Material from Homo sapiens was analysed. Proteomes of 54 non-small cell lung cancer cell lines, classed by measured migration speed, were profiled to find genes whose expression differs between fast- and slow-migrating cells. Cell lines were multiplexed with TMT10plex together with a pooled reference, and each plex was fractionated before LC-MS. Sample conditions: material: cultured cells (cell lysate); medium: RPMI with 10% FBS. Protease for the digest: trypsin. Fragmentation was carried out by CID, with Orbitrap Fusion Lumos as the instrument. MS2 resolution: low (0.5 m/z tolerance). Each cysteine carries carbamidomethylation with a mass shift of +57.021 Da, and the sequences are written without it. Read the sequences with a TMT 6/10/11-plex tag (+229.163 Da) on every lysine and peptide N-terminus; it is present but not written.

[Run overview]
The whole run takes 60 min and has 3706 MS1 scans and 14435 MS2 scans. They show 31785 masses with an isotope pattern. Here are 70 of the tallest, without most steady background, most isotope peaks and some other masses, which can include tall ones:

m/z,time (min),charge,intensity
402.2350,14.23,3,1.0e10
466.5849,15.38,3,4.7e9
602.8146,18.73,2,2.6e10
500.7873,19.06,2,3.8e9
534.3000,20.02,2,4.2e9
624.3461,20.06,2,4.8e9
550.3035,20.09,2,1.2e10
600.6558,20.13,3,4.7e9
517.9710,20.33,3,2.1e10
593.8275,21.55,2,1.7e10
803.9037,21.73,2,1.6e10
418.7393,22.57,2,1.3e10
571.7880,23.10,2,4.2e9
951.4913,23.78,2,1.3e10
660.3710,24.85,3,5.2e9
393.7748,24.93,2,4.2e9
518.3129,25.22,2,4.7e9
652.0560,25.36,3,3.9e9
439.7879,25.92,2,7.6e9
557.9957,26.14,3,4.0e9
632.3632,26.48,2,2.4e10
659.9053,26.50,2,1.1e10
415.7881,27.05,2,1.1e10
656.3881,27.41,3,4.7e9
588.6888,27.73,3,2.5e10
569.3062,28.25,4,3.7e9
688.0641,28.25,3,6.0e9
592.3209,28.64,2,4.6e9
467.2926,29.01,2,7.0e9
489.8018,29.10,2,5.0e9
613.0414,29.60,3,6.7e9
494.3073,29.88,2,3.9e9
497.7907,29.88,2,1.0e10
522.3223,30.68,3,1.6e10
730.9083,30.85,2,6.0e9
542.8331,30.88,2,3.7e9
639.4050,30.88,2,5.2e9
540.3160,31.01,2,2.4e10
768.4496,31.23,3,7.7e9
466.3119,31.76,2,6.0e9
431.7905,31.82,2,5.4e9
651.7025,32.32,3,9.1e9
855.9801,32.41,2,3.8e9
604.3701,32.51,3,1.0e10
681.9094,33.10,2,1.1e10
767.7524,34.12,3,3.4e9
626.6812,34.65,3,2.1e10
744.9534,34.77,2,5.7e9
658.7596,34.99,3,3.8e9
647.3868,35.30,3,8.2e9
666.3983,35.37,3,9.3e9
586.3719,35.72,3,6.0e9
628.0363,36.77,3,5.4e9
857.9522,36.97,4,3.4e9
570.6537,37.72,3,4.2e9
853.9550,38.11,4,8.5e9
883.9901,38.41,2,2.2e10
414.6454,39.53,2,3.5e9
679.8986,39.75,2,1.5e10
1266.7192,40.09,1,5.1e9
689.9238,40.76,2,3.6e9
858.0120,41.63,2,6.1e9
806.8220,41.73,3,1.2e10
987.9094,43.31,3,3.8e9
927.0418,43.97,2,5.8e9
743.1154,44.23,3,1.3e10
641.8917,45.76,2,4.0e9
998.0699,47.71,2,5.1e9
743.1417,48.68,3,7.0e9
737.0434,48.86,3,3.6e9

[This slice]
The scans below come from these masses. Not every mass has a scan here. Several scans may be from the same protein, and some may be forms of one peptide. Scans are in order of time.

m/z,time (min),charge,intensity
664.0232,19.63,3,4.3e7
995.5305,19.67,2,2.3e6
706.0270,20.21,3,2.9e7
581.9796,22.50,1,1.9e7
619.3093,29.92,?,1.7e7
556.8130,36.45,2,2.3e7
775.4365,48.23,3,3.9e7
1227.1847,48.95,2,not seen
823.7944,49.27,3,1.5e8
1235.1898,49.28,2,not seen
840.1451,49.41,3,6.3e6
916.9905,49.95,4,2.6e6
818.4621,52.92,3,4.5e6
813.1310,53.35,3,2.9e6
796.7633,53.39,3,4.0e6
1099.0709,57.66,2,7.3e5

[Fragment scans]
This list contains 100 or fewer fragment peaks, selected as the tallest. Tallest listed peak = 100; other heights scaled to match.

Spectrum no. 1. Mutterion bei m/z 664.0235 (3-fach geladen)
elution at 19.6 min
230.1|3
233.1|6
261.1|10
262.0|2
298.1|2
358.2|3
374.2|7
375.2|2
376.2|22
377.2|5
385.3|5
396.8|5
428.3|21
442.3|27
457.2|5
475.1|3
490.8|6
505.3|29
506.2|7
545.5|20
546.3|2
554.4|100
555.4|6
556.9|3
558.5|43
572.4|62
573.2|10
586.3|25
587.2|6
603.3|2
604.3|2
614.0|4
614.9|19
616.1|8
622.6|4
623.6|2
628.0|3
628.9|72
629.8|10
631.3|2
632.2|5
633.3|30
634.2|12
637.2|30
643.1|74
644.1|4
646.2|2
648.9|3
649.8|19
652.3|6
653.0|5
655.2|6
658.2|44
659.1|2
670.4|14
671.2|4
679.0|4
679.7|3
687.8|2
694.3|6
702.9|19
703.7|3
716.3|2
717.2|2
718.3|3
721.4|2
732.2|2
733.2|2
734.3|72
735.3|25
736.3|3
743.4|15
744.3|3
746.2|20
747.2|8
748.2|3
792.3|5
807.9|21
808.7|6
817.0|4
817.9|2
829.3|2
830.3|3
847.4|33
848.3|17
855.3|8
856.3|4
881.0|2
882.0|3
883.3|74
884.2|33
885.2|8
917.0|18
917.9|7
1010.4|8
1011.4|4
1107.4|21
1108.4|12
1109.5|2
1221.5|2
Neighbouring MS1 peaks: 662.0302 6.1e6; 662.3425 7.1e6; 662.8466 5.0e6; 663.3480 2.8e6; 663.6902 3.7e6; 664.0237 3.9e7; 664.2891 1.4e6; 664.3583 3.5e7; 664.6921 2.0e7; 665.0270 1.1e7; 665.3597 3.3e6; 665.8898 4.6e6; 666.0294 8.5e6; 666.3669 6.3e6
Best match: QVECHPYLTQEK
Match confidence: 99%
Source protein: Aldo-keto reductase family 1 member B10 (AKR1B10, O60218) (or a close relative)
Identified fragments:
  376.2 y1
  377.2 y1 M+1
  442.3 b5(2+)
  457.2 b2
  490.8 b6(2+)
  505.3 y2
  506.2 y2 M+1
  554.4 y7(2+)
  572.4 b7(2+)
  586.3 b3
  587.2 b3 M+1
  628.9 b8(2+)
  633.3 y3
  634.2 y3 M+1
  658.2 p-18(3+)
  670.4 b9-18(2+)
  702.9 y9(2+)
  716.3 y4-18
  734.3 y4
  735.3 y4 M+1
  743.4 b10(2+)
  746.2 b4
  747.2 b4 M+1
  807.9 b11(2+) or y11-18(2+)
  817.0 y11(2+)
  847.4 y5
  848.3 y5 M+1
  883.3 b5
  884.2 b5 M+1

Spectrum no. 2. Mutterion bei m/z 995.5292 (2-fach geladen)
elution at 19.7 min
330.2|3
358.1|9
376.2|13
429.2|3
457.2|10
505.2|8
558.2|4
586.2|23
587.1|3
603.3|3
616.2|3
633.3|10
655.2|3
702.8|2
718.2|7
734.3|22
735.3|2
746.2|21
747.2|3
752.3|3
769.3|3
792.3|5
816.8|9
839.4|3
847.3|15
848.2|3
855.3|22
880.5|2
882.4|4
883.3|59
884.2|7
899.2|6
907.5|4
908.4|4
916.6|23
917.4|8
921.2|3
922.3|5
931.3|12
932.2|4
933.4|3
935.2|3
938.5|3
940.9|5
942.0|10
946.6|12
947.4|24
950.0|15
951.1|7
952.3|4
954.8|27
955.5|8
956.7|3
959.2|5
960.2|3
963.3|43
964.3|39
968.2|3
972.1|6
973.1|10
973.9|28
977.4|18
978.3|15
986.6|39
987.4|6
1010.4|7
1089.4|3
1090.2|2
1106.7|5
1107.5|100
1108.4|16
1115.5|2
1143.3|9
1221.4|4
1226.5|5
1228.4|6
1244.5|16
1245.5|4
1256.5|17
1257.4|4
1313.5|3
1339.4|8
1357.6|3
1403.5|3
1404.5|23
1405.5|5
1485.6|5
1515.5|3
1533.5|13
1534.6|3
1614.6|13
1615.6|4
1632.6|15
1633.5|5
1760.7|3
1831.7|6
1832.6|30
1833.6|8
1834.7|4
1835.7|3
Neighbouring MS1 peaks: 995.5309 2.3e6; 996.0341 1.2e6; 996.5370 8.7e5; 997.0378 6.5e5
The same neutral mass as scan 1, at another charge and at about the same time. Shared peaks include that scan's b5, y1, y2, y3, y4, y5, y9(2+) and y11(2+).
Best match: QVECHPYLTQEK
Match confidence: 99%
Source protein: Aldo-keto reductase family 1 member B10 (AKR1B10, O60218) (or a close relative)
Identified fragments:
  330.2 a1
  358.1 b1 or y1-18
  376.2 y1
  429.2 a2
  457.2 b2
  505.2 y2
  558.2 a3
  586.2 b3
  587.1 b3 M+1
  616.2 y3-17
  633.3 y3
  702.8 y9(2+)
  718.2 a4
  734.3 y4
  735.3 y4 M+1
  746.2 b4
  747.2 b4 M+1
  816.8 y11(2+)
  847.3 y5
  848.2 y5 M+1
  855.3 a5
  883.3 b5
  884.2 b5 M+1
  963.3 b6-17
  986.6 p-18(2+)
  1010.4 y6
  1089.4 y7-18
  1090.2 y7-18 M+1
  1107.5 y7
  1108.4 y7 M+1
  1143.3 b7
  1226.5 y8-18
  1228.4 a8
  1244.5 y8
  1245.5 y8 M+1
  1256.5 b8
  1257.4 b8 M+1
  1339.4 b9-18
  1357.6 b9
  1404.5 y9
  1405.5 y9 M+1
  1485.6 b10
  1515.5 y10-18
  1533.5 y10
  1534.6 y10 M+1
  1614.6 b11
  1632.6 y11
  1633.5 y11 M+1

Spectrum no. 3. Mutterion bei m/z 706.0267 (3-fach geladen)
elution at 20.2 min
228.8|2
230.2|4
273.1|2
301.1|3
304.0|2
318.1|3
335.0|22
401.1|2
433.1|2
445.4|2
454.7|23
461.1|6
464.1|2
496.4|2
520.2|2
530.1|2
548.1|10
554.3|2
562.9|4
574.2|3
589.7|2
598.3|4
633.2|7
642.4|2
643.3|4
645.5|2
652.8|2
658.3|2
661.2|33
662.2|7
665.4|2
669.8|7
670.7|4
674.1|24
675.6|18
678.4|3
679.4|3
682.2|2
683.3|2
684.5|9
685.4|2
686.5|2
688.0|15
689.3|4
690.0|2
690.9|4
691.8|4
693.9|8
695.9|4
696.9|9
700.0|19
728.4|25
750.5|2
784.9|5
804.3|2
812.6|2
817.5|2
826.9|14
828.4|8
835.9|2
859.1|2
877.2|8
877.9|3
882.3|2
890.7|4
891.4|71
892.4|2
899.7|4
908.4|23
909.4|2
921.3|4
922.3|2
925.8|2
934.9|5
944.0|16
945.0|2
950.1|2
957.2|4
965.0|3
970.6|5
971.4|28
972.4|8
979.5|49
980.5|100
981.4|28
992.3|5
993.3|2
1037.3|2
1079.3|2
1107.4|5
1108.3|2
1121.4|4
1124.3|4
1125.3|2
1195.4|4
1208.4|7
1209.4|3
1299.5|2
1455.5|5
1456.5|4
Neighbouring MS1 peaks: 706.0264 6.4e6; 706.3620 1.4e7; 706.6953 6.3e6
Best match: no reliable match

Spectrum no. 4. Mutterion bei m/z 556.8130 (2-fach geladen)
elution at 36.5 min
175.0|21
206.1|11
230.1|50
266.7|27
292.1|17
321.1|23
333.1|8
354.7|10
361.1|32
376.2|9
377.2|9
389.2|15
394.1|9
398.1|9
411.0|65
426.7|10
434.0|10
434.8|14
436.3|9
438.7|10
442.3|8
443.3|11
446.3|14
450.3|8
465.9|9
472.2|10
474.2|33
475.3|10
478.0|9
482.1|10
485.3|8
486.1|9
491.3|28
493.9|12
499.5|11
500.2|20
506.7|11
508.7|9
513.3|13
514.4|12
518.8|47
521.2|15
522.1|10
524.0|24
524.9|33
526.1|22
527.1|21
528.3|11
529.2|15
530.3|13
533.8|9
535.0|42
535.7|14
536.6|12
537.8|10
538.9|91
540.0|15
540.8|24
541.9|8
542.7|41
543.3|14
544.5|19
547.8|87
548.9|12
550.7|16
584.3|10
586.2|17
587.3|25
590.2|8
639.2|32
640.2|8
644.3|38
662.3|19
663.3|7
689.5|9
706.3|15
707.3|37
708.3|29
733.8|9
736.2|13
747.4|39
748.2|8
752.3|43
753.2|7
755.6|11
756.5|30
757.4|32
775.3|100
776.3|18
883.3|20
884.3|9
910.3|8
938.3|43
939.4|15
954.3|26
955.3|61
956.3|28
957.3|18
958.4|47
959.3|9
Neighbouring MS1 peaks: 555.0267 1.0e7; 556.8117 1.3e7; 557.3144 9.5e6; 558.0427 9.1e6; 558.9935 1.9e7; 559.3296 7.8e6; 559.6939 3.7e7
Best match: MLLGMYR
Match confidence: 98%
Source protein: Midasin (MDN1, Q9NU22)
Identified fragments:
  175.0 y1
  333.1 a1
  361.1 b1
  474.2 b2
  475.3 b2 M+1
  547.8 p-18(2+)
  587.3 b3
  639.2 y5
  640.2 y5 M+1
  644.3 b4
  752.3 y6
  753.2 y6 M+1
  775.3 b5
  776.3 b5 M+1
  938.3 b6
  939.4 b6 M+1

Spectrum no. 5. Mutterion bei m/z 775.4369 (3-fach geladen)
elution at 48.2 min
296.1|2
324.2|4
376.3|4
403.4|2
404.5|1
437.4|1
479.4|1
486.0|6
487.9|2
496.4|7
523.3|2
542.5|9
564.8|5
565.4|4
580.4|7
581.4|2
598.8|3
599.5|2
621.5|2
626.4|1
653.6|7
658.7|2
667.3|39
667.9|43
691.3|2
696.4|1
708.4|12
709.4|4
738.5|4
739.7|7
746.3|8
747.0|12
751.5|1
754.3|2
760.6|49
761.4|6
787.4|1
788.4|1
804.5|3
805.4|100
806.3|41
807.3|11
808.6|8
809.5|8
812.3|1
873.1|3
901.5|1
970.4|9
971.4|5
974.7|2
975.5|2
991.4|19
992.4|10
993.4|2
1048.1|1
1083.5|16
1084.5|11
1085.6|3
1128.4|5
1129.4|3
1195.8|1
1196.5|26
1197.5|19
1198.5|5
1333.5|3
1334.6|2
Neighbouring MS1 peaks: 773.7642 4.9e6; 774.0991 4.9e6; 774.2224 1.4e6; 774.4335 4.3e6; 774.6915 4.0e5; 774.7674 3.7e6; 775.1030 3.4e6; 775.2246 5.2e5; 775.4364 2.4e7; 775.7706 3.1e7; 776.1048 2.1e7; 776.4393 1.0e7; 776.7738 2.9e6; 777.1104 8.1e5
Best match: SYLDVYLIHWPQGFK
Match confidence: 99%
Source protein: Aldo-keto reductase family 1 member B10 (AKR1B10, O60218) (or a close relative)
Identified fragments:
  376.3 y1
  496.4 y6(2+)
  542.5 b7(2+)
  564.8 y7(2+)
  580.4 y3
  581.4 y3 M+1
  598.8 b8(2+)
  621.5 y8(2+)
  667.3 b9(2+)
  708.4 y4
  709.4 y4 M+1
  760.6 b10(2+)
  805.4 y5
  806.3 y5 M+1
  873.1 b12(2+)
  970.4 b6
  971.4 b6 M+1
  991.4 y6
  992.4 y6 M+1
  1083.5 b7
  1084.5 b7 M+1
  1128.4 y7
  1129.4 y7 M+1
  1196.5 b8
  1197.5 b8 M+1
  1333.5 b9
  1334.6 b9 M+1

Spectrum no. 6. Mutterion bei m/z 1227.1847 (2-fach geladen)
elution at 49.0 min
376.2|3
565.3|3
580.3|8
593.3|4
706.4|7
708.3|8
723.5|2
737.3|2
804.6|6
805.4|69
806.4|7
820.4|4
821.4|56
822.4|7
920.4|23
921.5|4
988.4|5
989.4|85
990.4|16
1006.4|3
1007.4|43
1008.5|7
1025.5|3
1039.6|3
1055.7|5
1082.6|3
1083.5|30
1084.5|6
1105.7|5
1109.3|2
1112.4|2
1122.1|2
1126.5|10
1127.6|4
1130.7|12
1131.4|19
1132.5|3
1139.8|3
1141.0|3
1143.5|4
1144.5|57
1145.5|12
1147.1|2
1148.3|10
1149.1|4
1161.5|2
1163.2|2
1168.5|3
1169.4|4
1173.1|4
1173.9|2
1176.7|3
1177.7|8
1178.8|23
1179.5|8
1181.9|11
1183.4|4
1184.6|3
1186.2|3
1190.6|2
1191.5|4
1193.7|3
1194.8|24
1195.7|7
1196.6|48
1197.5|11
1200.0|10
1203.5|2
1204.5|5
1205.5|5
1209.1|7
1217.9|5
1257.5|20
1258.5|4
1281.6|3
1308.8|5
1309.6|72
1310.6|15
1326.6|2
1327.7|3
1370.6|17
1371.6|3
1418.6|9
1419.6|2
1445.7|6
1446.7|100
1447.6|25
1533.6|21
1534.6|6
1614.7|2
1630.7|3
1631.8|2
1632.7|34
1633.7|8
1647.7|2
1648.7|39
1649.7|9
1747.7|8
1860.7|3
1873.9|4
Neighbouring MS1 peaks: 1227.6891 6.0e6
Compared with scan 5, the neutral mass is about 129.07 Da heavier. Shared peaks include that scan's y1, y3, y4 and y5. Moved by the same mass: scan 5's y7 to 1257.5 (y8 here).
Best match: LSYLDVYLIHW[Oxidation]PQGFK
Match confidence: 75%
Source protein: Aldo-keto reductase family 1 member B10 (AKR1B10, O60218) (or a close relative), if the peptide is right
Identified fragments:
  376.2 y1
  565.3 a3
  580.3 y3
  593.3 b3
  706.4 b4
  708.3 y4
  805.4 y5
  806.4 y5 M+1
  821.4 b5
  822.4 b5 M+1
  920.4 b6
  921.5 b6 M+1
  989.4 y6-18
  1007.4 y6
  1008.5 y6 M+1
  1083.5 b7
  1084.5 b7 M+1
  1126.5 y7-18
  1127.6 y7-18 M+1
  1144.5 y7
  1145.5 y7 M+1
  1196.6 b8
  1197.5 b8 M+1
  1257.5 y8
  1258.5 y8 M+1
  1309.6 b9
  1310.6 b9 M+1
  1370.6 y9
  1371.6 y9 M+1
  1418.6 a10
  1446.7 b10
  1447.6 b10 M+1
  1533.6 y10
  1534.6 y10 M+1
  1630.7 b11-18
  1631.8 b11-18 M+1
  1632.7 y11
  1633.7 y11 M+1
  1648.7 b11
  1649.7 b11 M+1
  1873.9 b13

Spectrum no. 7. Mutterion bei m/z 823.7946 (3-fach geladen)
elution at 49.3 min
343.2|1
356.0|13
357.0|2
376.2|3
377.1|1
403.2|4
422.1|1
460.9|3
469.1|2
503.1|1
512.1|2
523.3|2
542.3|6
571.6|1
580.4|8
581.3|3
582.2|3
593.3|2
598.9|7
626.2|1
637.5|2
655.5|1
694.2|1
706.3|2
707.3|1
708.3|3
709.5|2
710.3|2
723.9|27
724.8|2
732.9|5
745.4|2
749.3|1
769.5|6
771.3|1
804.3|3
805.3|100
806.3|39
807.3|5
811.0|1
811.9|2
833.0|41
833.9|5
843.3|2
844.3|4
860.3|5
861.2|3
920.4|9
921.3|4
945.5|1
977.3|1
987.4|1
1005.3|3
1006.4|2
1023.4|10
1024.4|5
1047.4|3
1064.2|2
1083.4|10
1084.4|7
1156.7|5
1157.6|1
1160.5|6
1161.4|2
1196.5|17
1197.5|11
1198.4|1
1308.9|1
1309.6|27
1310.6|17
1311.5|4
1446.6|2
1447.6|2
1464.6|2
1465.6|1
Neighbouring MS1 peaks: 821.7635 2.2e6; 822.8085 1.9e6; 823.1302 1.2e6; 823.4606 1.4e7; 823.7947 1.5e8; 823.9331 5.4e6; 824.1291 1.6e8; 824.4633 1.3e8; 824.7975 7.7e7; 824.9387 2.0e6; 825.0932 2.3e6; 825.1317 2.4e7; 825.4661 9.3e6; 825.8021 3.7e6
Compared with scan 5, the neutral mass is about 145.07 Da heavier. Recurring here: scan 5's y1, y4 and y5. Moved by the same mass, divided by the ion's charge: scan 5's b10(2+) to 833.0 (b11(2+) here).
Best match: LSYLDVYLIHW[Dioxidation]PQGFK
Match confidence: 90%
Source protein: Aldo-keto reductase family 1 member B10 (AKR1B10, O60218) (or a close relative)
Identified fragments:
  376.2 y1
  377.1 y1 M+1
  403.2 y5(2+)
  580.4 y3 or y7(2+)
  598.9 b8(2+)
  708.3 y4
  723.9 b10(2+)
  805.3 y5
  806.3 y5 M+1
  833.0 b11(2+)
  920.4 b6
  921.3 b6 M+1
  1023.4 y6
  1024.4 y6 M+1
  1047.4 b15(2+)
  1083.4 b7
  1084.4 b7 M+1
  1160.5 y7
  1161.4 y7 M+1
  1196.5 b8
  1197.5 b8 M+1
  1309.6 b9
  1310.6 b9 M+1
  1446.6 b10
  1447.6 b10 M+1

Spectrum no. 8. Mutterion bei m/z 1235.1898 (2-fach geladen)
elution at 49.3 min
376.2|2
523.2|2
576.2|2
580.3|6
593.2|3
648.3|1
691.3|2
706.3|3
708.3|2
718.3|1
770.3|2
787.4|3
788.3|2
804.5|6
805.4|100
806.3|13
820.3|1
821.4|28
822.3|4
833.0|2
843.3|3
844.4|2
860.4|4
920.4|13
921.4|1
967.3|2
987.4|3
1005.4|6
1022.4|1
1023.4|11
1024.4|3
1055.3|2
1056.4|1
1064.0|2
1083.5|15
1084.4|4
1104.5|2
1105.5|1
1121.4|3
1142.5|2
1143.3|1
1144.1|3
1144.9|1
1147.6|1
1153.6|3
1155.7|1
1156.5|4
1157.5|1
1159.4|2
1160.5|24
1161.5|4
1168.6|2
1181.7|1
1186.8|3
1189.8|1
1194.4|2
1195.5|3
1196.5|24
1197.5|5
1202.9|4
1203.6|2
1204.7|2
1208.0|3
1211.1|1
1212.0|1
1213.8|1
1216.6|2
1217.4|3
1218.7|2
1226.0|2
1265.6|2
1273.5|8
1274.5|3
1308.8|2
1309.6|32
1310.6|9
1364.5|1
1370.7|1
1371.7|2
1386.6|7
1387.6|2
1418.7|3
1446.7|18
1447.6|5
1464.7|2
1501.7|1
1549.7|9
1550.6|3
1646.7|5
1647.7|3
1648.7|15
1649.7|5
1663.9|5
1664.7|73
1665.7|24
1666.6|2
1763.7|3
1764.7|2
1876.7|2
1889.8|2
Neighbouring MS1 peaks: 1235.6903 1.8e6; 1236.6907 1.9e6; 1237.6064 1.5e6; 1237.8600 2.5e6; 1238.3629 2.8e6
Same neutral mass as scan 7, at another charge and at about the same time. Shared peaks include that scan's b8, b9, b10, y1, y4, y5, y6 and y7.
Best match: LSYLDVYLIHW[Dioxidation]PQGFK
Match confidence: 90%
Source protein: Aldo-keto reductase family 1 member B10 (AKR1B10, O60218) (or a close relative)
Identified fragments:
  376.2 y1
  523.2 y2
  580.3 y3
  593.2 b3
  706.3 b4
  708.3 y4
  787.4 y5-18
  805.4 y5
  806.3 y5 M+1
  821.4 b5
  822.3 b5 M+1
  920.4 b6
  921.4 b6 M+1
  1005.4 y6-18
  1023.4 y6
  1024.4 y6 M+1
  1083.5 b7
  1084.4 b7 M+1
  1160.5 y7
  1161.5 y7 M+1
  1196.5 b8
  1197.5 b8 M+1
  1226.0 p-18(2+)
  1273.5 y8
  1274.5 y8 M+1
  1309.6 b9
  1310.6 b9 M+1
  1386.6 y9
  1387.6 y9 M+1
  1418.7 a10
  1446.7 b10
  1447.6 b10 M+1
  1549.7 y10
  1550.6 y10 M+1
  1646.7 b11-18
  1647.7 b11-18 M+1
  1648.7 y11
  1649.7 y11 M+1
  1664.7 b11
  1665.7 b11 M+1
  1763.7 y12
  1764.7 y12 M+1
  1889.8 b13

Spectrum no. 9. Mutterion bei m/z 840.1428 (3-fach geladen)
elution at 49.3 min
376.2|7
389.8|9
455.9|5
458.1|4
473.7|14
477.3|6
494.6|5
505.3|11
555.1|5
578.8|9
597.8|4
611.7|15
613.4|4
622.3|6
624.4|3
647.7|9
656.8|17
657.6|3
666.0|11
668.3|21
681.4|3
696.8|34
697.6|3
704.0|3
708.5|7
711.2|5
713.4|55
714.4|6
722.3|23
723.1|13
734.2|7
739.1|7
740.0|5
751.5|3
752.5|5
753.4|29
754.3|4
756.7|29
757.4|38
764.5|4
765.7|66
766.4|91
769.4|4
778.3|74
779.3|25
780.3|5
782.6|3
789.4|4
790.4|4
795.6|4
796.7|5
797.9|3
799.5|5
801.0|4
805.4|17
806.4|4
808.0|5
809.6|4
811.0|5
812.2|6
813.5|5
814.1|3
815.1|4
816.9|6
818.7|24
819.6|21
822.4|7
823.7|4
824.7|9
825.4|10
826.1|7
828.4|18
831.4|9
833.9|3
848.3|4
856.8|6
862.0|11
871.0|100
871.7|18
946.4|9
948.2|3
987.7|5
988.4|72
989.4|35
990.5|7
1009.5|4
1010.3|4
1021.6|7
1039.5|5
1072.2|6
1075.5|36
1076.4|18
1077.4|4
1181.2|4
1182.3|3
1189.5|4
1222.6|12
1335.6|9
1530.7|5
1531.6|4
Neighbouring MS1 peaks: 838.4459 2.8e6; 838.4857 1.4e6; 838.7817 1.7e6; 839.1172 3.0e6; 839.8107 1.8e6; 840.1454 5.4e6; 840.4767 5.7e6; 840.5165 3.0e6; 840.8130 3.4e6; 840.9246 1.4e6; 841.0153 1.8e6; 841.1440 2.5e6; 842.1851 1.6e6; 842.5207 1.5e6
Best match: EFPHLGVFSSLSPIPGFTK
Match confidence: 99%
Source protein: Malonyl-CoA decarboxylase, mitochondrial (MLYCD, O95822)
Identified fragments:
  376.2 y1
  389.8 y5(2+)
  477.3 y2
  505.3 b7(2+)
  578.8 b8(2+)
  622.3 b9(2+)
  624.4 y3
  656.8 b10-18(2+)
  666.0 b10(2+)
  681.4 y4
  713.4 b11-18(2+)
  722.3 b11(2+) or b4-18
  756.7 b12-18(2+)
  766.4 b12(2+)
  778.3 y5
  779.3 y5 M+1
  805.4 b13-18(2+) or y13(2+)
  825.4 a5
  862.0 b14-18(2+)
  871.0 b14(2+)
  988.4 y7
  989.4 y7 M+1
  1009.5 b7
  1021.6 b17(2+)
  1075.5 y8
  1076.4 y8 M+1
  1530.7 b12
  1531.6 b12 M+1

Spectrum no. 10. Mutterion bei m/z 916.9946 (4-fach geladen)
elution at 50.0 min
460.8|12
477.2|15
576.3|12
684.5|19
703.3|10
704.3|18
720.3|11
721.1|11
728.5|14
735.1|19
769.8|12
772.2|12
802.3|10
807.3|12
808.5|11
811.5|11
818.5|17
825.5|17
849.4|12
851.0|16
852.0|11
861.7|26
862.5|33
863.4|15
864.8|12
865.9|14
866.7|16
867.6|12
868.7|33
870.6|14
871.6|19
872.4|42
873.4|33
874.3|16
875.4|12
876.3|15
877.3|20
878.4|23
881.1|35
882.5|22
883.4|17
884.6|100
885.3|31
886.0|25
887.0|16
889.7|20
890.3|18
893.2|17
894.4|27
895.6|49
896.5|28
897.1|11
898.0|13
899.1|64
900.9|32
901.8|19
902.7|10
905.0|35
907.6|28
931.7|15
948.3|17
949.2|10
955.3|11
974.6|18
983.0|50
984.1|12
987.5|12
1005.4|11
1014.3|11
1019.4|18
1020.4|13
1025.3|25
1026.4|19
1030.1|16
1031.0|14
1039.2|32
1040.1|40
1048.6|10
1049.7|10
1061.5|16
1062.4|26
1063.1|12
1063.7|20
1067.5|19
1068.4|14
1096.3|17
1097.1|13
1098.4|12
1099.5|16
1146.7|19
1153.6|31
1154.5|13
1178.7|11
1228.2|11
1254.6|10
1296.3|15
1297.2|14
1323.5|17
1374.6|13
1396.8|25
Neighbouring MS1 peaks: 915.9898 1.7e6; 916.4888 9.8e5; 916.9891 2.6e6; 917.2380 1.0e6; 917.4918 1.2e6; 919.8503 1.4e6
Best match: YQLTNAFGSFDLLDNTDIHLHFPAGAVTK via the M+1 peak
Match confidence: 98%
Source protein: Lon protease homolog 2, peroxisomal (LONP2, Q86WA8)
Identified fragments:
  477.2 y2
  576.3 y3
  704.3 y5
  849.4 b5
  868.7 y14(2+)
  872.4 y7
  899.1 b14-18(2+)
  983.0 y16(2+)
  1019.4 y8
  1020.4 y8 M+1
  1040.1 y17(2+)
  1067.5 b7
  1068.4 b7 M+1
  1096.3 y18(2+)
  1153.6 y19(2+)
  1254.6 b20(2+)
  1323.5 b21(2+)
  1396.8 b22(2+)

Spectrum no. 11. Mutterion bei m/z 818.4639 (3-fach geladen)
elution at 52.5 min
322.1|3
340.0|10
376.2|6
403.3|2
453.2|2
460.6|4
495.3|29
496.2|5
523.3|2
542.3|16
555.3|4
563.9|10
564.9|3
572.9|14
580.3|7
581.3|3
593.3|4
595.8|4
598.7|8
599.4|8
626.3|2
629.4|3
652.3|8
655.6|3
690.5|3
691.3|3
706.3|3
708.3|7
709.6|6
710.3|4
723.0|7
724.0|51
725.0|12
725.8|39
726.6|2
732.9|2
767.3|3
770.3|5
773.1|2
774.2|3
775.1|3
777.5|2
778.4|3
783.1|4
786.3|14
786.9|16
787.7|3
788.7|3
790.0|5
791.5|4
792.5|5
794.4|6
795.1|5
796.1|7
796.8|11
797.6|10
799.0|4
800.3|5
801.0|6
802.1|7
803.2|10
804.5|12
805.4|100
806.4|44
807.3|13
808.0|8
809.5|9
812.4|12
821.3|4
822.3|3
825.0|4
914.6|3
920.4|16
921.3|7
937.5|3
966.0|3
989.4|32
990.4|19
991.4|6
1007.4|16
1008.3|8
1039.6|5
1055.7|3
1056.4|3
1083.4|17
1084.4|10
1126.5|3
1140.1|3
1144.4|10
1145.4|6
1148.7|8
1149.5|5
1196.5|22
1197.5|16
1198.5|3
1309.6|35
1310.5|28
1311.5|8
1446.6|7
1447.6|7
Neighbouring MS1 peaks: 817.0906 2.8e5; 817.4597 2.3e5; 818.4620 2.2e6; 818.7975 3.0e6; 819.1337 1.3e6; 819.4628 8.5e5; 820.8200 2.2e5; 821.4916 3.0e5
Compared with scan 7, this peptide measures about 15.99 Da lighter. The peaks in common include scan 7's b8, b8(2+), b9, b10, b10(2+), y1, y4 and y5. Shifted by that mass, divided by the ion's charge: that scan's b11(2+) to 825.0, y6 to 1007.4, y7 to 1144.4.
Best match: LSYLDVYLIHW[Oxidation]PQGFK
Match confidence: 90%
Source protein: Aldo-keto reductase family 1 member B10 (AKR1B10, O60218) (or a close relative)
Identified fragments:
  376.2 y1
  523.3 y2
  542.3 b7(2+)
  572.9 y7(2+)
  580.3 y3
  581.3 y3 M+1
  593.3 b3
  598.7 b8(2+)
  691.3 y4-17
  706.3 b4
  708.3 y4
  724.0 b10(2+)
  767.3 y10(2+)
  805.4 y5
  806.4 y5 M+1
  812.4 p-18(3+)
  821.3 b5
  825.0 b11(2+)
  920.4 b6
  921.3 b6 M+1
  937.5 b13(2+)
  966.0 b14(2+)
  989.4 y6-18
  1007.4 y6
  1008.3 y6 M+1
  1083.4 b7
  1084.4 b7 M+1
  1126.5 y7-18
  1144.4 y7
  1145.4 y7 M+1
  1196.5 b8
  1197.5 b8 M+1
  1309.6 b9
  1310.5 b9 M+1
  1446.6 b10
  1447.6 b10 M+1

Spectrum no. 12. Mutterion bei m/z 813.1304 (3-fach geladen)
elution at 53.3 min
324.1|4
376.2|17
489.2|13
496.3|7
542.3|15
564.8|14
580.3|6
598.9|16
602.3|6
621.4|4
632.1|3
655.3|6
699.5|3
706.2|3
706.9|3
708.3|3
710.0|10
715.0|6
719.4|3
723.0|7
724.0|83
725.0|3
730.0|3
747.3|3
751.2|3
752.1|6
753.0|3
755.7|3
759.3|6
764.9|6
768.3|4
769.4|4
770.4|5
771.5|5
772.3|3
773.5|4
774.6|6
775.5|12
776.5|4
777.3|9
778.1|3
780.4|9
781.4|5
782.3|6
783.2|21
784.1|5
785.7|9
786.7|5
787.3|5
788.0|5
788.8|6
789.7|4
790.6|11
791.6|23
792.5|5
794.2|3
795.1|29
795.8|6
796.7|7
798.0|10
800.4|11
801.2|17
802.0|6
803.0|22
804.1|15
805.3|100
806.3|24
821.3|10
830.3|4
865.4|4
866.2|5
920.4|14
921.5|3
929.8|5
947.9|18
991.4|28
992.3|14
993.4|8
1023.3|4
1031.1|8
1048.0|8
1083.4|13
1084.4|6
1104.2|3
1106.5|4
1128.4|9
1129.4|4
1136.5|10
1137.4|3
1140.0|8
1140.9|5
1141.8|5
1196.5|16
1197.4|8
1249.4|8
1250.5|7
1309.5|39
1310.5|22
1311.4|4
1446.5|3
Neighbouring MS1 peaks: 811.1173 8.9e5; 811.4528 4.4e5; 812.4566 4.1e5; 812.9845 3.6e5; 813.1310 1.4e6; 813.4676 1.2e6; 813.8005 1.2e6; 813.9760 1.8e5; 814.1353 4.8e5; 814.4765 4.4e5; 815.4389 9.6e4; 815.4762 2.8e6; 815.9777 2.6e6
Relative to scan 11, the neutral mass is about 16.00 Da lighter. Recurring here: that scan's b8, b8(2+), b9, b10(2+), y1, y3, y4 and y5. Moved by the same mass, divided by the ion's charge: that scan's y6 to 991.4, y7 to 1128.4, y7(2+) to 564.8, y10(2+) to 759.3.
Best match: LSYLDVYLIHWPQGFK
Match confidence: 99%
Source protein: Aldo-keto reductase family 1 member B10 (AKR1B10, O60218) (or a close relative)
Identified fragments:
  376.2 y1
  542.3 b7(2+)
  564.8 y7(2+)
  580.3 y3
  598.9 b8(2+)
  655.3 b9(2+)
  706.2 b4
  708.3 y4
  724.0 b10(2+)
  759.3 y10(2+)
  787.3 y5-18
  805.3 y5
  806.3 y5 M+1
  821.3 b5
  865.4 b12(2+)
  920.4 b6
  921.5 b6 M+1
  991.4 y6
  992.3 y6 M+1
  1048.0 y15(2+)
  1083.4 b7
  1084.4 b7 M+1
  1128.4 y7
  1129.4 y7 M+1
  1196.5 b8
  1197.4 b8 M+1
  1309.5 b9
  1310.5 b9 M+1

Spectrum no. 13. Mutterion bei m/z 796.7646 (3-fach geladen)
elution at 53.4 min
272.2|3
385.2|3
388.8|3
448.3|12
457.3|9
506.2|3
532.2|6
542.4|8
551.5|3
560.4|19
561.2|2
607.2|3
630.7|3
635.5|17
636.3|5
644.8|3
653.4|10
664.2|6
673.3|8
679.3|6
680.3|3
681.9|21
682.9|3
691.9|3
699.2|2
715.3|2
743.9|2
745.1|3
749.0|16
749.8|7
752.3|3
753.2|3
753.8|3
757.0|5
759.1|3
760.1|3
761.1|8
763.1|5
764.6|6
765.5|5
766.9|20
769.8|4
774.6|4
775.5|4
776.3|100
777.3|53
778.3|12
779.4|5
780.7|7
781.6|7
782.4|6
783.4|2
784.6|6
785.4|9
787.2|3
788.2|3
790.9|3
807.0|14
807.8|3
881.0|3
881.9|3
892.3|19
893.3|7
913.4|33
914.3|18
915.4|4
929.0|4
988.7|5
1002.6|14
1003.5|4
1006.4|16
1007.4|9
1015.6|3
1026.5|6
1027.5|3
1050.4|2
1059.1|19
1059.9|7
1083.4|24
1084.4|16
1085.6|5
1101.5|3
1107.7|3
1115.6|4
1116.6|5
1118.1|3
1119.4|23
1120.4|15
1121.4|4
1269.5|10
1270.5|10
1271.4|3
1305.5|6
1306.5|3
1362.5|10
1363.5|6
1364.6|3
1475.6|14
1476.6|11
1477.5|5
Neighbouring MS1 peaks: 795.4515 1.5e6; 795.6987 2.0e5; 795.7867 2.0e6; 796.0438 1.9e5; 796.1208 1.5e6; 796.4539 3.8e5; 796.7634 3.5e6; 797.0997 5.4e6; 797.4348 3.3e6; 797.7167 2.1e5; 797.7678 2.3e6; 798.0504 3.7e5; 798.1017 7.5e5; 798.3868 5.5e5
Best match: EFTGIDNLWGIHPFFIPR
Match confidence: 99%
Source protein: Midasin (MDN1, Q9NU22)
Identified fragments:
  385.2 y3
  457.3 y7(2+)
  506.2 b2
  532.2 y4
  542.4 y9(2+)
  607.2 b3
  635.5 y10(2+)
  653.4 b9(2+)
  664.2 b4
  679.3 y5
  680.3 y5 M+1
  681.9 b10(2+)
  691.9 y11(2+)
  749.0 y12(2+)
  776.3 y6
  807.0 b12(2+)
  892.3 b6
  893.3 b6 M+1
  913.4 y7
  914.3 y7 M+1
  929.0 b14(2+)
  1002.6 b15(2+)
  1006.4 b7
  1007.4 b7 M+1
  1015.6 y17(2+)
  1026.5 y8
  1027.5 y8 M+1
  1059.1 b16(2+)
  1083.4 y9
  1084.4 y9 M+1
  1119.4 b8
  1120.4 b8 M+1
  1269.5 y10
  1270.5 y10 M+1
  1305.5 b9
  1306.5 b9 M+1
  1362.5 b10
  1363.5 b10 M+1
  1475.6 b11
  1476.6 b11 M+1

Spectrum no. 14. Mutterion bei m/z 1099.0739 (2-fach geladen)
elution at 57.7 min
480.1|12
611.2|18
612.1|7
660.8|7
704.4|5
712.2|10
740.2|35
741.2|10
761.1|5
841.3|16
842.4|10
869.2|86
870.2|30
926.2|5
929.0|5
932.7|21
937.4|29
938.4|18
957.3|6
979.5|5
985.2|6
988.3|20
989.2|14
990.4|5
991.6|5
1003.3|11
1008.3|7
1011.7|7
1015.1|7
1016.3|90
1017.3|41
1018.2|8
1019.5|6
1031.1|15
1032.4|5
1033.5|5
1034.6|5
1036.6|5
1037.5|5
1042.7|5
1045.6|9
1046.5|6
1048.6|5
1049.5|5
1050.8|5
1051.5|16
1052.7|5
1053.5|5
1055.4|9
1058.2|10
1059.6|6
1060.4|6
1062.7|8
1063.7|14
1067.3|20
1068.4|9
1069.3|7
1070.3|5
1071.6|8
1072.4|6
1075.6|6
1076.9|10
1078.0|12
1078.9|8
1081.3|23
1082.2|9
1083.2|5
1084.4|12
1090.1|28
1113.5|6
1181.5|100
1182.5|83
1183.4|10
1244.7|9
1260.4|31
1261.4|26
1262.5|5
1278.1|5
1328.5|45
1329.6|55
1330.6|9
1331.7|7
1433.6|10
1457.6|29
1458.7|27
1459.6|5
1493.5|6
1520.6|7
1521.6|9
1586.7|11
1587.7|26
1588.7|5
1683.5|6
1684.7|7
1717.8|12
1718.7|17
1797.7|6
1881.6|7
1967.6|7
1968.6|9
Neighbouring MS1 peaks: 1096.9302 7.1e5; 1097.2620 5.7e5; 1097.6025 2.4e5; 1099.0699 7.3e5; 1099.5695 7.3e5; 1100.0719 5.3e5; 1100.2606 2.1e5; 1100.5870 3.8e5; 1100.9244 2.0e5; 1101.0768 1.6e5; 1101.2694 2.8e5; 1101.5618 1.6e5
Best match: SYMEEFPFPYYIILR
Match confidence: 99%
Source protein: Midasin (MDN1, Q9NU22)
Identified fragments:
  480.1 b2
  611.2 b3
  612.1 b3 M+1
  712.2 a4
  740.2 b4
  741.2 b4 M+1
  841.3 a5
  869.2 b5
  870.2 b5 M+1
  937.4 y7
  938.4 y7 M+1
  988.3 a6
  1016.3 b6
  1017.3 b6 M+1
  1084.4 y8
  1090.1 p-18(2+)
  1113.5 b7
  1181.5 y9
  1182.5 y9 M+1
  1260.4 b8
  1261.4 b8 M+1
  1328.5 y10
  1457.6 y11
  1458.7 y11 M+1
  1520.6 b10
  1586.7 y12
  1683.5 b11
  1717.8 y13

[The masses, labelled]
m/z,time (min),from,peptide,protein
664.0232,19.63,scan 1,QVECHPYLTQEK,AKR1B10 (or a close relative)
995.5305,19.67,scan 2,QVECHPYLTQEK,AKR1B10 (or a close relative)
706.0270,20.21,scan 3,unlabelled,-
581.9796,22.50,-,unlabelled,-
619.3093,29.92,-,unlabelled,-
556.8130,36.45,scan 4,MLLGMYR,MDN1
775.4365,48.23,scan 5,SYLDVYLIHWPQGFK,AKR1B10 (or a close relative)
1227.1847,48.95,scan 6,LSYLDVYLIHW[Oxidation]PQGFK (uncertain),"AKR1B10 (or a close relative), if the peptide is right"
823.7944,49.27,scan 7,LSYLDVYLIHW[Dioxidation]PQGFK,AKR1B10 (or a close relative)
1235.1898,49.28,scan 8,LSYLDVYLIHW[Dioxidation]PQGFK,AKR1B10 (or a close relative)
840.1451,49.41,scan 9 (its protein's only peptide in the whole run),EFPHLGVFSSLSPIPGFTK,MLYCD (rests on one peptide)
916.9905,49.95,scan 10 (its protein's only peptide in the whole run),YQLTNAFGSFDLLDNTDIHLHFPAGAVTK via the M+1 peak,LONP2 (rests on one peptide)
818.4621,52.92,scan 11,LSYLDVYLIHW[Oxidation]PQGFK,AKR1B10 (or a close relative)
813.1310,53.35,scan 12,LSYLDVYLIHWPQGFK,AKR1B10 (or a close relative)
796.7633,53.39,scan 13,EFTGIDNLWGIHPFFIPR,MDN1
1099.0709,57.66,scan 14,SYMEEFPFPYYIILR,MDN1

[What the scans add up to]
- Scans 1, 2, 5, 7, 8, 11 and 12: 3 peptides of Aldo-keto reductase family 1 member B10 (AKR1B10, O60218). These scans cover residues 102-117 and 184-195 of its 316 residues. Each could also come from a close relative. Scan 6 may belong here too.
- Scans 4, 13 and 14: 3 peptides of Midasin (MDN1, Q9NU22). These scans cover residues 367-373, 1696-1713 and 5556-5570 of its 5596 residues.